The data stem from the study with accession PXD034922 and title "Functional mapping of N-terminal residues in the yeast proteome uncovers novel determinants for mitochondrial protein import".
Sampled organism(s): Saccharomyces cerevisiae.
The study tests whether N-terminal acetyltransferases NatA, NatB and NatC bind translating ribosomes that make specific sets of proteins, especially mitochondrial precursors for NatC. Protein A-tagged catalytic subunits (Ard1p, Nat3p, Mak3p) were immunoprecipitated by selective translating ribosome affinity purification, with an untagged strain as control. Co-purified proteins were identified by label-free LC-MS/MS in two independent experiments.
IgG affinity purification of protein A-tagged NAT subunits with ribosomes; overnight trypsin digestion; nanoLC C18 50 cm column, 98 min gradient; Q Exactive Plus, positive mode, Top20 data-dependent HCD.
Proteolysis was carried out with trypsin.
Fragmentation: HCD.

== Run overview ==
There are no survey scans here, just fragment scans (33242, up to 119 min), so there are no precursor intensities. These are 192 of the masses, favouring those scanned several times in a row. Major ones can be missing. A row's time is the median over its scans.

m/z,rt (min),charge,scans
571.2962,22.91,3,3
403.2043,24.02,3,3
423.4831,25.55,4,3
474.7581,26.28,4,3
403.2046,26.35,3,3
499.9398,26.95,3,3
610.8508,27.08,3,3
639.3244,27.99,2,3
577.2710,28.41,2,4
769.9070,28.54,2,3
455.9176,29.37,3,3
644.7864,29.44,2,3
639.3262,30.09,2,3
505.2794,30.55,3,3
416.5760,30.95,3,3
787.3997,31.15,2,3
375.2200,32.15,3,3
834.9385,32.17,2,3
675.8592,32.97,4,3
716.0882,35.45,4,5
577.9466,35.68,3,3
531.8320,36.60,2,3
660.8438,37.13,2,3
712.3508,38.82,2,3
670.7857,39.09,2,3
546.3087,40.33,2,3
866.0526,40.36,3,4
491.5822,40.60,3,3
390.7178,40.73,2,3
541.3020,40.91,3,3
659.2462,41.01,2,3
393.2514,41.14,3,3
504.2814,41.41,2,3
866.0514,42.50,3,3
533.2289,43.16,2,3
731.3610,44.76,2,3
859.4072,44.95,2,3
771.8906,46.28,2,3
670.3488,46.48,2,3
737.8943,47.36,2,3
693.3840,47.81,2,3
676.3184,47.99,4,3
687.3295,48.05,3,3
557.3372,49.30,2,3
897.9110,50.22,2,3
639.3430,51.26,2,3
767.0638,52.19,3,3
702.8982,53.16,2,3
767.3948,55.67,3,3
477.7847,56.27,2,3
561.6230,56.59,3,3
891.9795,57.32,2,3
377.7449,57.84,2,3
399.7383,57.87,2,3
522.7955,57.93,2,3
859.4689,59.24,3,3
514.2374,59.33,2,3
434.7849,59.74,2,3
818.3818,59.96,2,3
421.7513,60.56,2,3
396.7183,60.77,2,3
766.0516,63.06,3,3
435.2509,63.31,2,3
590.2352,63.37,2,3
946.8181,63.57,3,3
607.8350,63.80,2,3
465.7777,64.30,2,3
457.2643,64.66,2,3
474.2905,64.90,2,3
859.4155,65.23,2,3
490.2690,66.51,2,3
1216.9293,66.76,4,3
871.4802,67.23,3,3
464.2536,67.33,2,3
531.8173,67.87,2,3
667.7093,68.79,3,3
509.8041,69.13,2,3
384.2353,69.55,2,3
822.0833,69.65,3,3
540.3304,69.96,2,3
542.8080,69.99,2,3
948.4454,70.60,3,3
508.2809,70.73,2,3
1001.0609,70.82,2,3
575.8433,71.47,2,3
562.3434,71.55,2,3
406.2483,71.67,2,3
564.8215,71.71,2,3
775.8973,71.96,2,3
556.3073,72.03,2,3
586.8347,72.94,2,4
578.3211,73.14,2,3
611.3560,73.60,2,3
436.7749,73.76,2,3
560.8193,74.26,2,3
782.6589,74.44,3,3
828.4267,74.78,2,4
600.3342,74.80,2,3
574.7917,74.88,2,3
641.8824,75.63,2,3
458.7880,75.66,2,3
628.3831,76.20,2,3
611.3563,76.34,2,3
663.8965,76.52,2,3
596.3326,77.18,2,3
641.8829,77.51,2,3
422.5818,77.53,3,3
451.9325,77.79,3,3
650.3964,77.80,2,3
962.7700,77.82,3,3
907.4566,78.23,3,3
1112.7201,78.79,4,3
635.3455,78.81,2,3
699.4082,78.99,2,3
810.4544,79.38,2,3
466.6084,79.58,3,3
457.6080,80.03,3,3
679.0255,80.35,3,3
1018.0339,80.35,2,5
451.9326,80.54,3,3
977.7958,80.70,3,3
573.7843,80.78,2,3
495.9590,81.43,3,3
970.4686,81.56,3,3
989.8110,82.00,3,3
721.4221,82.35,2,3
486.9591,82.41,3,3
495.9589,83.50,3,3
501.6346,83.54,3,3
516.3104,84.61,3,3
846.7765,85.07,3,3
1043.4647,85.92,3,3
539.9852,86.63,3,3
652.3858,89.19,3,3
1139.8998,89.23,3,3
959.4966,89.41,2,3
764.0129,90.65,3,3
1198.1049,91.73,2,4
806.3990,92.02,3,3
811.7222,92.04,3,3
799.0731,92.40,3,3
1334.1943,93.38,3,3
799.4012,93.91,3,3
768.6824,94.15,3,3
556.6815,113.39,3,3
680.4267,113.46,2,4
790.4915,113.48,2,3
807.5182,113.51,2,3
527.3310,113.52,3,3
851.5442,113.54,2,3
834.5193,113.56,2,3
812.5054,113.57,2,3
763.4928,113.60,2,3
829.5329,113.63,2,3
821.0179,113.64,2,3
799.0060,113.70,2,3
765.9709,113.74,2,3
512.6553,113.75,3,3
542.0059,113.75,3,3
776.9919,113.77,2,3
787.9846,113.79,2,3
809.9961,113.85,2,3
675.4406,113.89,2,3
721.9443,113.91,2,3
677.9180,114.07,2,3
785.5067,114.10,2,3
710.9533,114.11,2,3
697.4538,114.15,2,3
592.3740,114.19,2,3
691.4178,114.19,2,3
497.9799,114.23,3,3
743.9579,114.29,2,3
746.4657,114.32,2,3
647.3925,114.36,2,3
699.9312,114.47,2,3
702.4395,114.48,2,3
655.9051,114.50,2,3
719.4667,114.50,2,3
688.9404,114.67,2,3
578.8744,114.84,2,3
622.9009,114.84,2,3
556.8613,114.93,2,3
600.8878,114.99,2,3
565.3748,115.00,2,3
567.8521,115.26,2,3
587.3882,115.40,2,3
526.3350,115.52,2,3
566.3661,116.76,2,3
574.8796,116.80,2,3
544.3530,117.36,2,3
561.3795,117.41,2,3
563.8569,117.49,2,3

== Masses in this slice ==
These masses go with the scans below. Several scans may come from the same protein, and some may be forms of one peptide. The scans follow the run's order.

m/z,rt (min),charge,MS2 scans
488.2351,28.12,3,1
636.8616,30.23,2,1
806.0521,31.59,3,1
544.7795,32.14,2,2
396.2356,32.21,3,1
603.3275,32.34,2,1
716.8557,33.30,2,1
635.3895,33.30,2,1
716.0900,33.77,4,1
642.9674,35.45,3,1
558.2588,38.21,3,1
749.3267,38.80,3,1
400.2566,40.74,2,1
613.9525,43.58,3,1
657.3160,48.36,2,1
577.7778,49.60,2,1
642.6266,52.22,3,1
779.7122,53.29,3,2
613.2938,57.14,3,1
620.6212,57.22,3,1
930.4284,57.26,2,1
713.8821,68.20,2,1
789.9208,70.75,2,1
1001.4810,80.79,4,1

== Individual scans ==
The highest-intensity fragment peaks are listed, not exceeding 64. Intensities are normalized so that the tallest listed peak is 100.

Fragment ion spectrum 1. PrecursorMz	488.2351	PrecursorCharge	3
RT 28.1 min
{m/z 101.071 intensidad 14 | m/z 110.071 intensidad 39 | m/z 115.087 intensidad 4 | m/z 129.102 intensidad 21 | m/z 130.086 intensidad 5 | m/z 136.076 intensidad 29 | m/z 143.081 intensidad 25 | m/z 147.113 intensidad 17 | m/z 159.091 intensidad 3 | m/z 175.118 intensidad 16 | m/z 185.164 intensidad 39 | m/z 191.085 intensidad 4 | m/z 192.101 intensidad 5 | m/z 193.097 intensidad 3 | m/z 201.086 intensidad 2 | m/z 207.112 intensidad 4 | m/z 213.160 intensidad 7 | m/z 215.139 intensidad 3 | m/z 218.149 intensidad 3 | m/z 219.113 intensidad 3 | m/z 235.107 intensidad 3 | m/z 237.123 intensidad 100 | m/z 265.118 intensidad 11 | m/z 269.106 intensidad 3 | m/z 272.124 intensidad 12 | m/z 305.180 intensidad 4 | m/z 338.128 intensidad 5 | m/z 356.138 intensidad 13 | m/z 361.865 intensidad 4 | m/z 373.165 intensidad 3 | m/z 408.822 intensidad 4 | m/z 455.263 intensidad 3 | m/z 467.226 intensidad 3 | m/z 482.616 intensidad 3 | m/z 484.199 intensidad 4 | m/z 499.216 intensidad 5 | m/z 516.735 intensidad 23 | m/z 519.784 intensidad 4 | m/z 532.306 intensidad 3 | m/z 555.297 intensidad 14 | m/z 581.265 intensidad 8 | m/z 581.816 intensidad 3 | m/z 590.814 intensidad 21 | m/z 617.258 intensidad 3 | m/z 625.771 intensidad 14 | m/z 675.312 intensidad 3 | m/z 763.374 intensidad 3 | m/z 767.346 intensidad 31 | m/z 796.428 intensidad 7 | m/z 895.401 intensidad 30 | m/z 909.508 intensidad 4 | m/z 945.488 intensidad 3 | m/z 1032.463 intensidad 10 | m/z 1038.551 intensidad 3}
Candidate sequences:
1) IVSMHQWNYER	0.99
Fragment matches: 101.071 immonium Q, 110.071 immonium H, 136.076 immonium Y, 159.091 immonium W, 175.118 y1, 185.164 a2, 213.160 b2, 269.106 internal-MH, 338.128 internal-SMH-H2O, 356.138 internal-SMH, 467.226 y3, 484.199 internal-SMHQ, 516.735 y7++, 581.265 y4, 617.258 y9-NH3++, 625.771 y9++, 675.312 y10++, 767.346 y5, 895.401 y6, 1032.463 y7

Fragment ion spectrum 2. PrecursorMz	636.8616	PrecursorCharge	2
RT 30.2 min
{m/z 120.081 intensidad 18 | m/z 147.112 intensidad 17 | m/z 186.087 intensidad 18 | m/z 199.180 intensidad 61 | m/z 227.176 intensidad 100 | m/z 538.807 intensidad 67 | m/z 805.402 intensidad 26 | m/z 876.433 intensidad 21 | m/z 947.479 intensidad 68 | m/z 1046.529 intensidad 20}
Candidate sequences:
1) ILVAATGDSNLAK	0.90
Fragment matches: 147.112 y1, 199.180 a2, 227.176 b2, 805.402 y8, 876.433 y9, 947.479 y10, 1046.529 y11

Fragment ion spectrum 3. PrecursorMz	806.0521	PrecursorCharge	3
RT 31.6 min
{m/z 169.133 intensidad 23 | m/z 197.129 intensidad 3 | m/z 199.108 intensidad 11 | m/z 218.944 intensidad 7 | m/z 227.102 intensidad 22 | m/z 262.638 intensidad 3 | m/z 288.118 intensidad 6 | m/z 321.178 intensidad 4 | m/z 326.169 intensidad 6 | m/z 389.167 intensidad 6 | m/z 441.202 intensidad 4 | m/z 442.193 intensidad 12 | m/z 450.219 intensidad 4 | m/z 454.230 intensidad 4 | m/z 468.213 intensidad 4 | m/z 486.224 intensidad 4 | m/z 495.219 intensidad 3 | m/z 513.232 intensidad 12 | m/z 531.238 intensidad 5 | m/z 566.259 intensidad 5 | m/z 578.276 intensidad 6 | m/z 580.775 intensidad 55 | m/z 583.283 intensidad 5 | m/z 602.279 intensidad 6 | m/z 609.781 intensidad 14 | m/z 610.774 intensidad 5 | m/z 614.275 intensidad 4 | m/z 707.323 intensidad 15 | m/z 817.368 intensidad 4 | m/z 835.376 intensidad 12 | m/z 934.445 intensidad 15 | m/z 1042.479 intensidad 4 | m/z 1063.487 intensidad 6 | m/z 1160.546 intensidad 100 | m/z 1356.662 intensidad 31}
Candidate sequences:
1) SAETAAANTATAPVPEVQEQESSK	0.99
Fragment matches: 169.133 internal-PV-CO, 197.129 internal-PV, 199.108 internal-PE-CO, 227.102 internal-PE, 288.118 b3, 321.178 y3, 326.169 internal-VPE, 389.167 b4, 442.193 b5-H2O, 450.219 y4, 454.230 internal-PEVQ, 513.232 b6-H2O, 531.238 b6, 578.276 y5, 580.775 y10++, 602.279 b7, 707.323 y6, 817.368 b9, 835.376 y7, 934.445 y8, 1042.479 b12-H2O, 1063.487 y9, 1160.546 y10, 1356.662 y12

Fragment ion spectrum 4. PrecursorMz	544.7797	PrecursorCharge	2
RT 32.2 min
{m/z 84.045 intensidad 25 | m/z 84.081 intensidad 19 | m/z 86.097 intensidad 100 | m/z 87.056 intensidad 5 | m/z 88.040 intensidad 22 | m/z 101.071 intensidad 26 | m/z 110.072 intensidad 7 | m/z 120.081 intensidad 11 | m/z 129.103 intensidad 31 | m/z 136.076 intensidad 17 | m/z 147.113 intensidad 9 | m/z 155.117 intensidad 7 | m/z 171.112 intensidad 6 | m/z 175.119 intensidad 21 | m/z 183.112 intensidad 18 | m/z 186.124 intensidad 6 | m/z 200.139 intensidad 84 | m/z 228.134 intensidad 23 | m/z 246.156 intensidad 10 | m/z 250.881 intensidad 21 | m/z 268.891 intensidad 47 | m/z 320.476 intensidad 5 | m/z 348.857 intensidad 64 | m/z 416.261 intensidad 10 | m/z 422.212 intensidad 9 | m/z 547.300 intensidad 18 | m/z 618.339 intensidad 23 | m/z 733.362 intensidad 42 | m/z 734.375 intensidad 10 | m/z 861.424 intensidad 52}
Candidate sequences:
1) NLQDAMAVAR	0.99
Fragment matches: 84.045 immonium Q-NH3, 86.097 immonium L/I, 87.056 a1, 88.040 immonium D, 101.071 immonium Q, 171.112 internal-AV, 175.119 y1, 200.139 a2, 228.134 b2, 246.156 y2, 416.261 y4, 422.212 y8-H2O++, 547.300 y5, 618.339 y6, 733.362 y7, 861.424 y8

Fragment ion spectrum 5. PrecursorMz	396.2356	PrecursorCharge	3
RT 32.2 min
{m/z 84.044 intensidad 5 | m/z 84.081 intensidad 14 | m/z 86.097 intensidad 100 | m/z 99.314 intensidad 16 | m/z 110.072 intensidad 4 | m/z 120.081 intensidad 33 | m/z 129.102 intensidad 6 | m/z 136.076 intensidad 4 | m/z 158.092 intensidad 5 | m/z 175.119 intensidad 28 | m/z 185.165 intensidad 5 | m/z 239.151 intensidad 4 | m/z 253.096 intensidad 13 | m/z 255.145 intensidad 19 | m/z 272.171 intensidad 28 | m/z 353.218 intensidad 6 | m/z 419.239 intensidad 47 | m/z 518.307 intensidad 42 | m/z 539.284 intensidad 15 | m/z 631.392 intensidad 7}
Candidate sequences:
1) QKGEILVFPR	0.99
Fragment matches: 84.044 immonium E-H2O, 84.081 immonium K-NH3, 86.097 immonium L/I, 120.081 b2-H2O++, 158.092 y1-NH3, 175.119 y1, 239.151 b2-H2O, 255.145 y2-NH3, 272.171 y2, 419.239 y3, 518.307 y4, 539.284 b5-NH3, 631.392 y5

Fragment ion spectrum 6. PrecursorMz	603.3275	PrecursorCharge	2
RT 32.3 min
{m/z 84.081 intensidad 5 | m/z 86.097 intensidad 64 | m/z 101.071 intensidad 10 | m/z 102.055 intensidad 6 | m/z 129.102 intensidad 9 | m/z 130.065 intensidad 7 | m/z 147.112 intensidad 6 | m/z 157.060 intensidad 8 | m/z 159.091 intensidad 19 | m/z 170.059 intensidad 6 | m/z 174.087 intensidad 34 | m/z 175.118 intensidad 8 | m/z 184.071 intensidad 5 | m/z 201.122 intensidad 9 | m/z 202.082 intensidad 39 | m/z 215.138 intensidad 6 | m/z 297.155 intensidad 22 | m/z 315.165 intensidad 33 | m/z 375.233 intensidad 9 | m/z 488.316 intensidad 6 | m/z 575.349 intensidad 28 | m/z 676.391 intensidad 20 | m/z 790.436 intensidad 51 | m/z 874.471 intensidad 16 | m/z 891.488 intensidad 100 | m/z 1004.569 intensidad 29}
Candidate sequences:
1) NSLTNTSILSR	0.99
Fragment matches: 86.097 immonium L/I, 174.087 a2, 175.118 y1, 184.071 b2-H2O, 201.122 internal-SL, 202.082 b2, 215.138 internal-LT, 297.155 b3-H2O, 315.165 b3, 375.233 y3, 488.316 y4, 575.349 y5, 676.391 y6, 790.436 y7, 891.488 y8, 1004.569 y9

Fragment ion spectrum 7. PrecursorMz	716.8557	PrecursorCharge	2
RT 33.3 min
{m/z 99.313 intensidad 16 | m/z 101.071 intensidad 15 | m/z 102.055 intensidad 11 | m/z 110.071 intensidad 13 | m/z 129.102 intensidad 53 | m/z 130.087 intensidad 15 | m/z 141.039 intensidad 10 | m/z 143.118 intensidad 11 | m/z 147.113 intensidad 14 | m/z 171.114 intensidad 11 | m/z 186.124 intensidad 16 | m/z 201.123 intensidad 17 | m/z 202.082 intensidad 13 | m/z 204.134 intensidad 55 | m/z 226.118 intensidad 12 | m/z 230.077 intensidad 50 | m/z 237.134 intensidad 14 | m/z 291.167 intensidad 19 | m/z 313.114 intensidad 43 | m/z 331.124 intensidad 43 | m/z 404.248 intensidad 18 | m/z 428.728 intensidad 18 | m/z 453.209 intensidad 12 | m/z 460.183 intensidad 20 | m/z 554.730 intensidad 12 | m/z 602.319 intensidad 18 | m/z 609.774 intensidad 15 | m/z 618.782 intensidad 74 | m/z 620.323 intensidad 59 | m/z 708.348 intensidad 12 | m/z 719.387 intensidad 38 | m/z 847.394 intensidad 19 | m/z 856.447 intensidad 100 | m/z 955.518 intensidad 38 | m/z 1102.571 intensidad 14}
Candidate sequences:
1) NDTFVHVTDLSGK	0.99
Fragment matches: 110.071 immonium H, 129.102 y1-H2O, 130.087 y1-NH3, 147.113 y1, 186.124 y2-H2O, 201.123 internal-VT, 202.082 a2, 204.134 y2, 230.077 b2, 237.134 internal-VH, 291.167 y3, 313.114 b3-H2O, 331.124 b3, 404.248 y4, 428.728 y8++, 453.209 internal-HVTD, 460.183 b4-H2O, 602.319 y11++, 620.323 y6, 708.348 prec-NH3++, 719.387 y7, 856.447 y8, 955.518 y9

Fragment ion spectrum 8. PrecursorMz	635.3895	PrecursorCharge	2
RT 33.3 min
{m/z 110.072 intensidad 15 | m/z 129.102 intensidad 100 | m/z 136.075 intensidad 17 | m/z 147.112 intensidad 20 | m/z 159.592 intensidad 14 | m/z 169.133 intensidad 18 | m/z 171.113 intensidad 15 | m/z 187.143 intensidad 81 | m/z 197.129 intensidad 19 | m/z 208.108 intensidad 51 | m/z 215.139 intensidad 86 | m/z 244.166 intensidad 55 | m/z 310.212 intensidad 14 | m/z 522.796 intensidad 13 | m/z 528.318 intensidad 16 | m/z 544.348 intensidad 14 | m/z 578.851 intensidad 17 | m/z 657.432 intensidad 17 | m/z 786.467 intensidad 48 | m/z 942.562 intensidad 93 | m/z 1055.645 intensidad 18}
Candidate sequences:
1) LTIGVELTAKPK	0.90
Fragment matches: 129.102 y1-H2O, 147.112 y1, 171.113 internal-IG, 187.143 a2, 197.129 b2-H2O, 215.139 b2, 244.166 y2, 310.212 b3-H2O, 528.318 y10++, 544.348 y5, 578.851 y11++, 657.432 y6, 786.467 y7, 942.562 y9, 1055.645 y10

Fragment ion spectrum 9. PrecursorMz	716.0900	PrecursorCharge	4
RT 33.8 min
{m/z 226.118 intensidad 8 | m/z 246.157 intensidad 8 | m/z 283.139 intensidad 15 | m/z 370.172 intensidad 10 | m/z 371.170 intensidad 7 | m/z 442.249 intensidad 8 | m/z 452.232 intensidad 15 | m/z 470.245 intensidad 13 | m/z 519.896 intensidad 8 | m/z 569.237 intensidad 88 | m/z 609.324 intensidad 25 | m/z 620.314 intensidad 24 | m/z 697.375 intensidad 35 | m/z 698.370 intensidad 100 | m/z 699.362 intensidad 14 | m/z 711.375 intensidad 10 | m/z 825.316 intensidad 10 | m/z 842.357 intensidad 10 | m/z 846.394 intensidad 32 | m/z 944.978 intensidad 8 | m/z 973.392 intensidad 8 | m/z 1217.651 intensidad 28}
Candidate sequences:
1) FHNSNNAGMPQNQGFPPQFKPYQGR	0.60
2) none of these	0.40
Fragment matches: 371.170 internal-QNQ, 609.324 y10++, 620.314 y5, 711.375 y12++, 825.316 b8-NH3, 842.357 b8, 944.978 y16++, 973.392 b9, 1217.651 y10

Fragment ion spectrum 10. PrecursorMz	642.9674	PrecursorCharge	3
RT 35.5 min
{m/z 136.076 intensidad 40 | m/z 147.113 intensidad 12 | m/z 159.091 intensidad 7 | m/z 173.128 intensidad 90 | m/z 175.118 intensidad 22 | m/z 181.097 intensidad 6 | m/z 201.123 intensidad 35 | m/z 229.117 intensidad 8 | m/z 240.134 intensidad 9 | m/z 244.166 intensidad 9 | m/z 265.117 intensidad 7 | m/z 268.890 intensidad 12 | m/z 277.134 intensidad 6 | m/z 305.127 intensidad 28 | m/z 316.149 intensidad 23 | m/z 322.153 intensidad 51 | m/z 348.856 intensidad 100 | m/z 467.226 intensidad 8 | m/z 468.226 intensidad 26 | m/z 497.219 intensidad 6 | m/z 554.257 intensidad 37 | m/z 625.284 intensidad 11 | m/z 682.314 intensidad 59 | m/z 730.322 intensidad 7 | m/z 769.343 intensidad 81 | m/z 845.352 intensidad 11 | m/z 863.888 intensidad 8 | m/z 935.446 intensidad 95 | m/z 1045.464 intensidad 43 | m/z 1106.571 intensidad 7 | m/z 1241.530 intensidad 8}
Candidate sequences:
1) SLDLEKDEDISGASYER	0.99
Fragment matches: 136.076 immonium Y, 173.128 a2, 175.118 y1, 201.123 b2, 229.117 internal-LD, 316.149 b3, 467.226 y3, 554.257 y4, 625.284 y5, 682.314 y6, 769.343 y7, 863.888 y15++, 1045.464 b9, 1241.530 y11

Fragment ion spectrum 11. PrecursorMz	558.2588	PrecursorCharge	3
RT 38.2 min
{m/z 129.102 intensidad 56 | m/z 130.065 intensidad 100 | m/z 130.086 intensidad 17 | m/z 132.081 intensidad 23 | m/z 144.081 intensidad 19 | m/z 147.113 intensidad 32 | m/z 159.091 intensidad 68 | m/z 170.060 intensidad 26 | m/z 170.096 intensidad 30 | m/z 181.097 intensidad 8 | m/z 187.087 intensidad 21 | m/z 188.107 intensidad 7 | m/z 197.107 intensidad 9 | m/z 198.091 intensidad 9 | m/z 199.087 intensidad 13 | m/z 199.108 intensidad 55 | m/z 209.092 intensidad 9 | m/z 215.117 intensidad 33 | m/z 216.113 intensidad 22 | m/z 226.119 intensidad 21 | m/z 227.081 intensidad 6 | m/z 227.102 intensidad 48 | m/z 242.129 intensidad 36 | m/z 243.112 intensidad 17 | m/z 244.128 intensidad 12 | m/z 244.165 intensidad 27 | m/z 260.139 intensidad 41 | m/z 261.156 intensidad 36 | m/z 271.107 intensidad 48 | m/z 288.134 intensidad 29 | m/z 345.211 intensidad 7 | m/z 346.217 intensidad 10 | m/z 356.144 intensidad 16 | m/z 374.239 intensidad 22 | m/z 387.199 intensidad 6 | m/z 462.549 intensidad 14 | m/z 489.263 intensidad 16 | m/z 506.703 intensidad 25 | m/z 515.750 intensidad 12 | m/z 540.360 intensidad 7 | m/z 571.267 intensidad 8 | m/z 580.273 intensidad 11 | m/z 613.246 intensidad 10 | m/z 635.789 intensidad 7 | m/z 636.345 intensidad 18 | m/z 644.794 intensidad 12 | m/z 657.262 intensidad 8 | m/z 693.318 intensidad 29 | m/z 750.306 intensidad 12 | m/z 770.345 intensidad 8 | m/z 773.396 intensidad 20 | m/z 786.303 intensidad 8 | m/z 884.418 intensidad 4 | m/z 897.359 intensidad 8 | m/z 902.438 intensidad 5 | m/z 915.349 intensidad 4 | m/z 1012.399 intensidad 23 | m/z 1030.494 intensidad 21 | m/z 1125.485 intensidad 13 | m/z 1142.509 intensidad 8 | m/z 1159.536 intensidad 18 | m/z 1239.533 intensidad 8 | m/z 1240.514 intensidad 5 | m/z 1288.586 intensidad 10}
Candidate sequences:
1) WTPEEGAEHFDINK	0.99
Fragment matches: 129.102 y1-H2O, 130.086 y1-NH3, 147.113 y1, 159.091 immonium W, 244.128 y2-NH3, 260.139 a2, 261.156 y2, 288.134 b2, 356.144 internal-PEE, 374.239 y3, 387.199 y6++, 462.549 y12+++, 489.263 y4, 515.750 y9++, 571.267 y10-H2O++, 580.273 y10++, 613.246 internal-PEEGAE, 635.789 y11-H2O++, 644.794 y11++, 693.318 y12++, 773.396 y6, 884.418 y7-H2O, 902.438 y7, 1030.494 y9, 1142.509 y10-NH3, 1159.536 y10, 1288.586 y11

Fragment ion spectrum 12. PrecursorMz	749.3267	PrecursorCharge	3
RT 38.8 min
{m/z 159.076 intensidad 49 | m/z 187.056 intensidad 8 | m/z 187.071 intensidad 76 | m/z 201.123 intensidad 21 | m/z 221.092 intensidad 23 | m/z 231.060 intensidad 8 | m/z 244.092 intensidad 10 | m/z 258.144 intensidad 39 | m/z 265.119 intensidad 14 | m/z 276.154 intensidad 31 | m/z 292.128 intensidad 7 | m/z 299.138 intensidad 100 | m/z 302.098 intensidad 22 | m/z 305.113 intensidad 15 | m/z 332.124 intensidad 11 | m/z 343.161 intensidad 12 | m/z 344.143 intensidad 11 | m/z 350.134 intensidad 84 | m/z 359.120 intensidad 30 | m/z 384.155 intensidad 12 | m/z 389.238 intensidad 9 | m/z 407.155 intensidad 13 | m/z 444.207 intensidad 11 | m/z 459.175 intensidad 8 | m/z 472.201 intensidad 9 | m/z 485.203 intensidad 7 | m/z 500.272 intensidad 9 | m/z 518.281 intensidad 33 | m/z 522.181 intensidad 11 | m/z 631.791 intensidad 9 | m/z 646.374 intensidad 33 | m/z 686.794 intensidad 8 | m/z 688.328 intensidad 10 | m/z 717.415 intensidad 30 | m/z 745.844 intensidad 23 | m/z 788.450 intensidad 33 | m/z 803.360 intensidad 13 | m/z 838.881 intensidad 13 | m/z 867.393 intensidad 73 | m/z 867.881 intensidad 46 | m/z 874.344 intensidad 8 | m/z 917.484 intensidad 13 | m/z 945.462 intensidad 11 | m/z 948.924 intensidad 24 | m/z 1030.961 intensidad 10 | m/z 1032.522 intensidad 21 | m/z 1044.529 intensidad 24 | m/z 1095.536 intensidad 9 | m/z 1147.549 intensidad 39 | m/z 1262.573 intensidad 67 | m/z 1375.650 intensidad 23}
Candidate sequences:
1) GEYYGADDLDDDEAAKEIEK	0.99
Fragment matches: 159.076 a2, 187.071 b2, 221.092 internal-YG, 231.060 internal-DD, 244.092 internal-GAD, 258.144 y2-H2O, 276.154 y2, 292.128 internal-YGA, 302.098 internal-ADD, 332.124 b3-H2O, 344.143 internal-DDL, 350.134 b3, 359.120 internal-GADD, 384.155 internal-YYG, 389.238 y3, 407.155 internal-YGAD, 500.272 y4-H2O, 518.281 y4, 631.791 y11++, 646.374 y5, 688.328 y12++, 717.415 y6, 745.844 y13++, 788.450 y7, 803.360 y14++, 838.881 y15++, 867.393 y16++, 917.484 y8, 948.924 y17++, 1032.522 y9, 1147.549 y10, 1262.573 y11, 1375.650 y12

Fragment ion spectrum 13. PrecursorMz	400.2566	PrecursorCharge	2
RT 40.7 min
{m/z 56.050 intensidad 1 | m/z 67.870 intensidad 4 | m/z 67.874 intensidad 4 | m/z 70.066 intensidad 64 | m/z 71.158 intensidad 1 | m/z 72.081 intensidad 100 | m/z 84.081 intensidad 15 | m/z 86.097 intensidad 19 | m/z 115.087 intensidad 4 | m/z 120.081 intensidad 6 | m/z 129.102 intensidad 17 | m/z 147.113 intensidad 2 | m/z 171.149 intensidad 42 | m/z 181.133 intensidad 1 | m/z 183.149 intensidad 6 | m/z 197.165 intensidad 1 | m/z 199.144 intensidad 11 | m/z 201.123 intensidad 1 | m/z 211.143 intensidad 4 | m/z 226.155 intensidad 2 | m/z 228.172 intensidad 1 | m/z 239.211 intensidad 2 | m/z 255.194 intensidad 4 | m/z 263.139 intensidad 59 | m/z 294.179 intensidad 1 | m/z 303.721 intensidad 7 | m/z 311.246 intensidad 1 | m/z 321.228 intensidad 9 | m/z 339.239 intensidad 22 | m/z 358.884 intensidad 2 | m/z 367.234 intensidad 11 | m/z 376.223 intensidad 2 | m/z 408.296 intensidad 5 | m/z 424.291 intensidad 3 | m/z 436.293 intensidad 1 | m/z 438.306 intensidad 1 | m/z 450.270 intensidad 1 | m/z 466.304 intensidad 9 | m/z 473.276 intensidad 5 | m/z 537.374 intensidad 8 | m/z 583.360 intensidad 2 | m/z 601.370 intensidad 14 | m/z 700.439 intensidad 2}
Candidate sequences:
1) VVKPLPF	0.98
Fragment matches: 70.066 immonium P, 72.081 immonium V, 84.081 immonium K-NH3, 86.097 immonium L/I, 120.081 immonium F, 171.149 a2, 181.133 b2-H2O, 183.149 internal-PL-CO, 199.144 b2, 211.143 internal-PL, 226.155 internal-KP, 228.172 internal-VK, 263.139 y2, 339.239 internal-KPL, 376.223 y3, 424.291 b4, 436.293 internal-KPLP, 438.306 internal-VKPL, 473.276 y4, 537.374 b5, 601.370 y5, 700.439 y6

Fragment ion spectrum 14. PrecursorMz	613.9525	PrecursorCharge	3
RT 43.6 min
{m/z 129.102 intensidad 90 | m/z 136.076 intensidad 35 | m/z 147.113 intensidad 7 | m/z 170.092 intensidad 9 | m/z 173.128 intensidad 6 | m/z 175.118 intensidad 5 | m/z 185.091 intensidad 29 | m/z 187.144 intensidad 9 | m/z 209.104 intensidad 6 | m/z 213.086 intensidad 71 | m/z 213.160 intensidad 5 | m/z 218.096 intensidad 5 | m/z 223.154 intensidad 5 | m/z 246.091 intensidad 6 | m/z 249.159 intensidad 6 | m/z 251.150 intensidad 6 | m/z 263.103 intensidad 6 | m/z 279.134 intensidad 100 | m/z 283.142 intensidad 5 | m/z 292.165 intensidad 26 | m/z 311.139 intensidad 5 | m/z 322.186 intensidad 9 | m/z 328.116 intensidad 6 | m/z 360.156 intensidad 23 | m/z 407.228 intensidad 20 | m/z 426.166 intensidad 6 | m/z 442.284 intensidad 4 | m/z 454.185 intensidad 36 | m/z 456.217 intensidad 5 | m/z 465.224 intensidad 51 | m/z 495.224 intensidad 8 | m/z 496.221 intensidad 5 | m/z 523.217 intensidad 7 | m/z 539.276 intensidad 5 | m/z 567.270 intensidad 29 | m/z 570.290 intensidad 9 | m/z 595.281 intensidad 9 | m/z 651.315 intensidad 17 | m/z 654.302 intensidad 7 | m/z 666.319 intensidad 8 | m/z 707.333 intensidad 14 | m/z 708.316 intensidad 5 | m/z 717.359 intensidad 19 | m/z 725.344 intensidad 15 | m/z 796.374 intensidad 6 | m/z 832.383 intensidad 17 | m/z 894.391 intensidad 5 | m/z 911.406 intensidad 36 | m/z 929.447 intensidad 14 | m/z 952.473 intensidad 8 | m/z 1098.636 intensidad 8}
Candidate sequences:
1) NMAHLSAADPDFYKPY	0.99
Fragment matches: 136.076 immonium Y, 185.091 internal-DP-CO, 209.104 internal-AH, 213.086 internal-DP, 218.096 a2, 223.154 internal-HL-CO, 246.091 b2, 251.150 internal-HL, 263.103 internal-DF, 279.134 y2, 283.142 internal-FY-CO, 292.165 internal-YK, 311.139 internal-FY, 322.186 internal-AHL, 328.116 internal-DPD, 360.156 internal-PDF, 407.228 y3, 426.166 internal-DFY, 454.185 b4, 456.217 y7-H2O++, 465.224 y7++, 496.221 b10-NH3++, 523.217 internal-PDFY, 539.276 a5, 567.270 b5, 570.290 y4, 651.315 internal-PDFYK, 654.302 b6, 707.333 b7-H2O, 708.316 b7-NH3, 717.359 y5, 725.344 b7, 796.374 b8, 832.383 y6, 911.406 b9, 929.447 y7

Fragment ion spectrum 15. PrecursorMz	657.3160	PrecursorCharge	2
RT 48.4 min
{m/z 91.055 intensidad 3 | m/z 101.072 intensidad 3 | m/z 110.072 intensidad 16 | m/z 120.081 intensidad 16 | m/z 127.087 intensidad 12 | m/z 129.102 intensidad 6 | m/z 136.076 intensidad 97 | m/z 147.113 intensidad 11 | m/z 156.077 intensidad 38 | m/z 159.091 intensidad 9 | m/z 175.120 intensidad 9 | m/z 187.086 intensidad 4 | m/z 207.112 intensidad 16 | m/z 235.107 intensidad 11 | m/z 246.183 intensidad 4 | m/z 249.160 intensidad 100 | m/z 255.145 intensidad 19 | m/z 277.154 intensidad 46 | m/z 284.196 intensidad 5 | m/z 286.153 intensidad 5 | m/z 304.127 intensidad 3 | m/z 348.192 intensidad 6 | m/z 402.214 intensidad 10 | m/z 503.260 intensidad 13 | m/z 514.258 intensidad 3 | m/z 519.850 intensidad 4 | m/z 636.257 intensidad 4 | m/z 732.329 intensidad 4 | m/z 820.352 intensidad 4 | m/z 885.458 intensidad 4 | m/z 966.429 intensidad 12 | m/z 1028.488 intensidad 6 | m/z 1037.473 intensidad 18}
Candidate sequences:
1) IYASFNDTFVH	0.90
Fragment matches: 110.072 immonium H, 120.081 immonium F, 136.076 immonium Y, 156.077 y1, 207.112 internal-YA-CO, 235.107 internal-YA, 249.160 a2, 255.145 y2, 277.154 b2, 348.192 b3, 402.214 y3, 503.260 y4, 732.329 y6, 966.429 y8, 1037.473 y9

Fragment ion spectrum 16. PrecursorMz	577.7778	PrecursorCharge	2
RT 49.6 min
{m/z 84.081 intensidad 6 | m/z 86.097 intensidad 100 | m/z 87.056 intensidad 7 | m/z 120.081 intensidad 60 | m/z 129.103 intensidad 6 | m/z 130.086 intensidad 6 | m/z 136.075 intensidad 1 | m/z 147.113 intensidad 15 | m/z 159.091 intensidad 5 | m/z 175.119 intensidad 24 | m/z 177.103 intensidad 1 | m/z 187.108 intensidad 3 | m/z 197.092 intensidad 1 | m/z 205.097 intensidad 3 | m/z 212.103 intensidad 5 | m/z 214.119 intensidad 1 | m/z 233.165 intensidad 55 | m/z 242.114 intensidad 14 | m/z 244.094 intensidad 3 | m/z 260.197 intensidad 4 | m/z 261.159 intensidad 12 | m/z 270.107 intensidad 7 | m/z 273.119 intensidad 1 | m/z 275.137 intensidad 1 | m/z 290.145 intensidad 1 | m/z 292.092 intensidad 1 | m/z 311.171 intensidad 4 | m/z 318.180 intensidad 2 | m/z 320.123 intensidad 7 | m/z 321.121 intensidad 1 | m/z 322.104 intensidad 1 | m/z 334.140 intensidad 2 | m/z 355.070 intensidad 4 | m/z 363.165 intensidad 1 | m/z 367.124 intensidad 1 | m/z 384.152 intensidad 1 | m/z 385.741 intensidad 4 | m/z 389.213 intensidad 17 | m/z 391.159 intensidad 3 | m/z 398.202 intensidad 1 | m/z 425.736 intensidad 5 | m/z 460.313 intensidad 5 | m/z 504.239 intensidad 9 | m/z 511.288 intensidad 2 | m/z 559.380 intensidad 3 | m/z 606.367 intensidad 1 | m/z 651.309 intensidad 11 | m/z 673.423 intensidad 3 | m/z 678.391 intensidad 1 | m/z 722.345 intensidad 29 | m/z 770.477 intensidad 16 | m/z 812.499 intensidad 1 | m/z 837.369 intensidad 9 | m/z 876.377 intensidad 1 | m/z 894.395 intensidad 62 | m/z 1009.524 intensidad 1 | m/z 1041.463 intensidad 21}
Candidate sequences: no confident match

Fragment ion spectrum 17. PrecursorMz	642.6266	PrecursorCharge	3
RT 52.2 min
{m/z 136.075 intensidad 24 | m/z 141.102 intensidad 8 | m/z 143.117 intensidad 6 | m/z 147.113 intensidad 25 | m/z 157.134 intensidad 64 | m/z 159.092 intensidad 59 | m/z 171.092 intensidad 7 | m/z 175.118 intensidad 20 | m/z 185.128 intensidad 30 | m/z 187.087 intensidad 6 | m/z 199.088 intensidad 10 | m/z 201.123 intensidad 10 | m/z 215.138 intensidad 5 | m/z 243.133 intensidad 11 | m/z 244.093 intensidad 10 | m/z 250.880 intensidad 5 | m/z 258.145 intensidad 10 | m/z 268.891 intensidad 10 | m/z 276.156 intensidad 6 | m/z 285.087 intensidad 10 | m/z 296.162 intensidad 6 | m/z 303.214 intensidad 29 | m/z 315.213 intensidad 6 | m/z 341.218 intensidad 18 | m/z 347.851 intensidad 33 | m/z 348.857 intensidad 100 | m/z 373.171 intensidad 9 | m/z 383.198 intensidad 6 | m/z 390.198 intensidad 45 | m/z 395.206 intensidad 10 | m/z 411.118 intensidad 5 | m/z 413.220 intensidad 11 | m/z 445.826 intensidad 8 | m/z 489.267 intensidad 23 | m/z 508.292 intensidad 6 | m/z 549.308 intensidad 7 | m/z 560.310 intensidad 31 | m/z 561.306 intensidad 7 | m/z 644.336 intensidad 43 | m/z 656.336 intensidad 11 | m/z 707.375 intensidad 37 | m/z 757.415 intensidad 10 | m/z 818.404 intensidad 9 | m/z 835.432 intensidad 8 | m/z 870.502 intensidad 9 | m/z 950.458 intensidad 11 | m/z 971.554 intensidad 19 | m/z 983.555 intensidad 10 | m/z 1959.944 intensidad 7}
Candidate sequences:
1) ALEDDSASWDQFAVNEK selected as M+1	0.99
Fragment matches: 147.113 y1, 157.134 a2, 159.092 immonium W, 185.128 b2, 187.087 y3-NH3++, 215.138 internal-LE-CO, 243.133 internal-LE, 244.093 internal-DQ, 258.145 y2-H2O, 276.156 y2, 296.162 b3-H2O, 373.171 y3-NH3, 390.198 y3, 489.267 y4, 560.310 y5, 707.375 y6, 818.404 y7-NH3, 835.432 y7, 950.458 y8

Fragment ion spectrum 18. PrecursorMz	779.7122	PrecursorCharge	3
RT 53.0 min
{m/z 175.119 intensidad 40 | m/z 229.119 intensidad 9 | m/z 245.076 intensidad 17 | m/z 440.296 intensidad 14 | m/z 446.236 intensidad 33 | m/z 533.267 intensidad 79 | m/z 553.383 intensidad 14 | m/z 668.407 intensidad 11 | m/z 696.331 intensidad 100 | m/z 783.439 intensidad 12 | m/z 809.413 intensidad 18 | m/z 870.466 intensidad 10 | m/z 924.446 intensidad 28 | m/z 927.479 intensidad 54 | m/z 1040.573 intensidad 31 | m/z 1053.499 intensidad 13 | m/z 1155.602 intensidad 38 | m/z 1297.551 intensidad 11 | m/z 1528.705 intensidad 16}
Candidate sequences:
1) RGIIIDDSGLDEEDLYSGVDR	0.99
Fragment matches: 175.119 y1, 229.119 internal-ID, 245.076 internal-DE, 440.296 b4, 446.236 y4, 533.267 y5, 553.383 b5, 668.407 b6, 696.331 y6, 783.439 b7, 809.413 y7, 870.466 b8, 924.446 y8, 927.479 b9, 1040.573 b10, 1053.499 y9, 1155.602 b11, 1297.551 y11, 1528.705 b14

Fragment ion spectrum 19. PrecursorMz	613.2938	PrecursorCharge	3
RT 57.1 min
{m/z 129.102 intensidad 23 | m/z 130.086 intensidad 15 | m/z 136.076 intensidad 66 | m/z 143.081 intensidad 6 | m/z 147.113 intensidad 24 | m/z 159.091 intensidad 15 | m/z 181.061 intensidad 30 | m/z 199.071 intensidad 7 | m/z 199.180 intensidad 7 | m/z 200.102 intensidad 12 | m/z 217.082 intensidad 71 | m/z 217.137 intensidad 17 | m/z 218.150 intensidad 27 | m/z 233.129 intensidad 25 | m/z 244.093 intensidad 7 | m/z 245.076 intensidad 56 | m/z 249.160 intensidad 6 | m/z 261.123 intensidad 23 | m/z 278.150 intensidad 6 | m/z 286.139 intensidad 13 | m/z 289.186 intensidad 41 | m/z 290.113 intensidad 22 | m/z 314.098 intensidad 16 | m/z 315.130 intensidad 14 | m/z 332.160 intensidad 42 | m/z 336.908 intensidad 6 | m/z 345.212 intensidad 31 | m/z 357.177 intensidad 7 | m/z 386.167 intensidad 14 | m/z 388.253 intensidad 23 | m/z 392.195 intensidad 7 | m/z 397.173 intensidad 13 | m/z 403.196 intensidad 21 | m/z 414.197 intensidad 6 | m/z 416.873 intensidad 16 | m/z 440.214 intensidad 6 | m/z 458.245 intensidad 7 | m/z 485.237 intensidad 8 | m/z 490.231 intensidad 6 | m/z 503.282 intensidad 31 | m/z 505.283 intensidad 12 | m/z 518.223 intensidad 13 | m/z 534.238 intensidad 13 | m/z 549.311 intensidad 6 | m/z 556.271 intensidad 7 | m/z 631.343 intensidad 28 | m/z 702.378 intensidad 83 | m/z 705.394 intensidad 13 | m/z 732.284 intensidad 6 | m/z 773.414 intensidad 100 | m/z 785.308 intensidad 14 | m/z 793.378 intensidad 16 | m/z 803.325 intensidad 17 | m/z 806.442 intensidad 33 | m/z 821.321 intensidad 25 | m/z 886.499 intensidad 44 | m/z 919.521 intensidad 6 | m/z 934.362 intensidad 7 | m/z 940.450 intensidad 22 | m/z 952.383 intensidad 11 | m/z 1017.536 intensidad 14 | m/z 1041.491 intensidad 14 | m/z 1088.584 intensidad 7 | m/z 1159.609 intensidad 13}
Candidate sequences:
1) DESSPYAAMLAAQDVAAK	0.99
Fragment matches: 129.102 y1-H2O, 130.086 y1-NH3, 136.076 immonium Y, 143.081 internal-AA, 147.113 y1, 200.102 internal-AQ, 217.082 a2, 218.150 y2, 233.129 internal-PY-CO, 244.093 internal-QD, 245.076 b2, 261.123 internal-PY, 286.139 internal-DVA, 289.186 y3, 314.098 b3-H2O, 315.130 internal-AQD, 332.160 internal-PYA, 357.177 internal-DVAA, 386.167 internal-AAQD, 388.253 y4, 403.196 internal-PYAA, 414.197 internal-AQDV, 503.282 y5, 534.238 internal-PYAAM, 631.343 y6, 702.378 y7, 732.284 b7-H2O, 773.414 y8, 803.325 b8-H2O, 821.321 b8, 886.499 y9, 934.362 b9-H2O, 952.383 b9, 1017.536 y10, 1088.584 y11, 1159.609 y12

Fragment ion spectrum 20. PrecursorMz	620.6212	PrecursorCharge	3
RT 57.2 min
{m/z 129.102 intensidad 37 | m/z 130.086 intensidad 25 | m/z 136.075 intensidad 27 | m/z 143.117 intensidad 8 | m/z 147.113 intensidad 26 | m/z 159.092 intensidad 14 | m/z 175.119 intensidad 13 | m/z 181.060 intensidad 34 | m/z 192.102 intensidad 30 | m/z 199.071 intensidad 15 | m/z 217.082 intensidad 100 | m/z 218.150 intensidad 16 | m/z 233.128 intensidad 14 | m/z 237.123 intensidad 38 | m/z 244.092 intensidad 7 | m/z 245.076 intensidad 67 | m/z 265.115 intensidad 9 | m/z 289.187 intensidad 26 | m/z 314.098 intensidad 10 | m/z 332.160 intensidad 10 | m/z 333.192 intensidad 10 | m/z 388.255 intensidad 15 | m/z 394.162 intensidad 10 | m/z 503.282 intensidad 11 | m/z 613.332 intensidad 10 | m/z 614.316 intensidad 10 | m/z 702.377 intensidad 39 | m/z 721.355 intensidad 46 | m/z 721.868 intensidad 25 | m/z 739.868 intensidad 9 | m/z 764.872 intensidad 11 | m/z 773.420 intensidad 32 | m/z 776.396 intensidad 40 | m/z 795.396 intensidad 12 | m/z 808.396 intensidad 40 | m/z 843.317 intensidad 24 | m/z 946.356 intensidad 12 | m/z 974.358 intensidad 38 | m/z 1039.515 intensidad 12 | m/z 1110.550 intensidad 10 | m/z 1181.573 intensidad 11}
Candidate sequences: unassigned

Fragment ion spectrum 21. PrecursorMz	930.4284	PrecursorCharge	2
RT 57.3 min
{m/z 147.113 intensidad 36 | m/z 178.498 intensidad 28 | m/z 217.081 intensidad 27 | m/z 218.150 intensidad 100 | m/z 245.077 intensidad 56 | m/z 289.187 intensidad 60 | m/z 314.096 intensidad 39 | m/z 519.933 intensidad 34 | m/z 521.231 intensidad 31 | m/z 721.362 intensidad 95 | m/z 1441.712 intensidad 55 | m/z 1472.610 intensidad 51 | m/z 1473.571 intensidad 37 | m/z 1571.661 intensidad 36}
Candidate sequences:
1) DESSPYAAMLAAQDVAAK with a sodium ion in place of a proton (+21.982 Da); the site is not settled	0.40
2) none of these	0.60
Fragment matches: 147.113 y1, 217.081 a2, 218.150 y2, 245.077 b2, 289.187 y3, 314.096 b3-H2O, 721.362 y14++, 1441.712 y14, 1571.661 b15

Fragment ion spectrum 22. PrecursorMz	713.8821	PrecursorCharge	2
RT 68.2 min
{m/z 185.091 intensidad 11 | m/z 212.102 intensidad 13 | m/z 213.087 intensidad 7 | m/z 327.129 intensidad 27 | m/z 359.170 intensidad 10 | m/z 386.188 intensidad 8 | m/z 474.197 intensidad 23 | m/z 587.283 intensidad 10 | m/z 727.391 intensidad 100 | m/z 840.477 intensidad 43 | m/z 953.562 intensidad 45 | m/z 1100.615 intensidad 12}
Candidate sequences:
1) DPNFLLPNLPMR	0.90
Fragment matches: 185.091 a2, 212.102 internal-PN, 213.087 b2, 327.129 b3, 359.170 internal-PNF, 386.188 y3-NH3, 474.197 b4, 587.283 b5, 727.391 y6, 840.477 y7, 953.562 y8

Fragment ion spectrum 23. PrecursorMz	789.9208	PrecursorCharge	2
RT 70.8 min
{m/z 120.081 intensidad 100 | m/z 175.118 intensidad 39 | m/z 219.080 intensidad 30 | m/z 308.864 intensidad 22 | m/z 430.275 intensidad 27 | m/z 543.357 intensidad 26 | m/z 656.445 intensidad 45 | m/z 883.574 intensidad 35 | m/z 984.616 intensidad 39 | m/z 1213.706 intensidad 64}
Candidate sequences:
1) MSFGGDTNLILAALR	0.99
Fragment matches: 120.081 immonium F, 175.118 y1, 219.080 b2, 430.275 y4, 543.357 y5, 656.445 y6, 883.574 y8, 984.616 y9, 1213.706 y12

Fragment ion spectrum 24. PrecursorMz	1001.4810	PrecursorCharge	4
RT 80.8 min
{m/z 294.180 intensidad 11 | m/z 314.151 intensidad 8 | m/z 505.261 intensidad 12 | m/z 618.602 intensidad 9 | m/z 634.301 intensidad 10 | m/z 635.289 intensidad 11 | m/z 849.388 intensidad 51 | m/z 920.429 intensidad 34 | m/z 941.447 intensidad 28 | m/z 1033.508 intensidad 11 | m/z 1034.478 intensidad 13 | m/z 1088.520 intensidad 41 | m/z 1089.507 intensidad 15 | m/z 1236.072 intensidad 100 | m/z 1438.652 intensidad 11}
Candidate sequences:
1) ELVGDALDQFMISLPPVPQQEEESSTELASQEQETK	0.90
Fragment matches: 294.180 internal-PPV, 505.261 y4, 634.301 y5, 849.388 y7, 920.429 y8, 941.447 b9, 1033.508 y9, 1088.520 b10, 1236.072 y22++

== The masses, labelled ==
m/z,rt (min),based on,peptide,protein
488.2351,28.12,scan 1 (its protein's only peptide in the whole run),IVSMHQWNYER,RSE1 (rests on one peptide)
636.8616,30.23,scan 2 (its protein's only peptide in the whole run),ILVAATGDSNLAK,NSE1 (rests on one peptide)
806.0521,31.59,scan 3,SAETAAANTATAPVPEVQEQESSK,SRO9
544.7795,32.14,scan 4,NLQDAMAVAR,CCT3
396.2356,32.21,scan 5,QKGEILVFPR,PDR5
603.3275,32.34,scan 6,NSLTNTSILSR,SLM1
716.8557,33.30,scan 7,NDTFVHVTDLSGK,RPS14A (or a close relative)
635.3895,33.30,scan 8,LTIGVELTAKPK,PDR5
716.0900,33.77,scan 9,FHNSNNAGMPQNQGFPPQFKPYQGR (uncertain),"SRO9, if the peptide is right"
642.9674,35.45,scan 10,SLDLEKDEDISGASYER,PMT4
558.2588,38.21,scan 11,WTPEEGAEHFDINK,PBP1
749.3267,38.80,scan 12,GEYYGADDLDDDEAAKEIEK,SAS10
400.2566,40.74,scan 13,VVKPLPF,PMT4
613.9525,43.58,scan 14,NMAHLSAADPDFYKPY,PDR5
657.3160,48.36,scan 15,IYASFNDTFVH,RPS14A (or a close relative)
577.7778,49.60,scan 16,unknown,-
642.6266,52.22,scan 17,ALEDDSASWDQFAVNEK selected as M+1,PBP1
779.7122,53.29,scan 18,RGIIIDDSGLDEEDLYSGVDR,PBP1
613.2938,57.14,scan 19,DESSPYAAMLAAQDVAAK,RPS14A (or a close relative)
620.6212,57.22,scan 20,unknown,-
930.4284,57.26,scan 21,"DESSPYAAMLAAQDVAAK and a sodium ion in place of a proton (+21.982 Da), position not fixed by the fragments (only a guess)","RPS14A (or a close relative), if the peptide is right"
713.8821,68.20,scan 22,DPNFLLPNLPMR,SLM1
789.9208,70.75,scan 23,MSFGGDTNLILAALR,SRO9
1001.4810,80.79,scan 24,ELVGDALDQFMISLPPVPQQEEESSTELASQEQETK,SRO9

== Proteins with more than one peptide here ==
- Scans 3, 23 and 24: 3 peptides of RNA-binding protein SRO9 (SRO9, P25567). These scans cover residues 2-25, 308-322 and 384-419 of its 434 residues. Scan 9 may belong here too.
- Scans 5, 8 and 14: 3 peptides of Pleiotropic ABC efflux transporter of multiple drugs (PDR5, P33302). These scans cover residues 110-125, 801-810 and 1018-1029 of its 1511 residues.
- Scans 6 and 22: 2 peptides of Phosphatidylinositol 4,5-bisphosphate-binding protein SLM1 (SLM1, P40485). These scans cover residues 144-154 and 441-452 of its 686 residues.
- Scans 7, 15 and 19: 3 peptides of Small ribosomal subunit protein uS11A (RPS14A, P06367). These scans cover residues 19-36 and 53-70 of its 137 residues. Each could also come from a close relative. Scan 21 may belong here too.
- Scans 10 and 13: 2 peptides of Dolichyl-phosphate-mannose--protein mannosyltransferase 4 (PMT4, P46971). These scans cover residues 535-541 and 690-706 of its 762 residues.
- Scans 11, 17 and 18: 3 peptides of PAB1-binding protein 1 (PBP1, P53297). These scans cover residues 192-205, 208-224 and 277-297 of its 722 residues.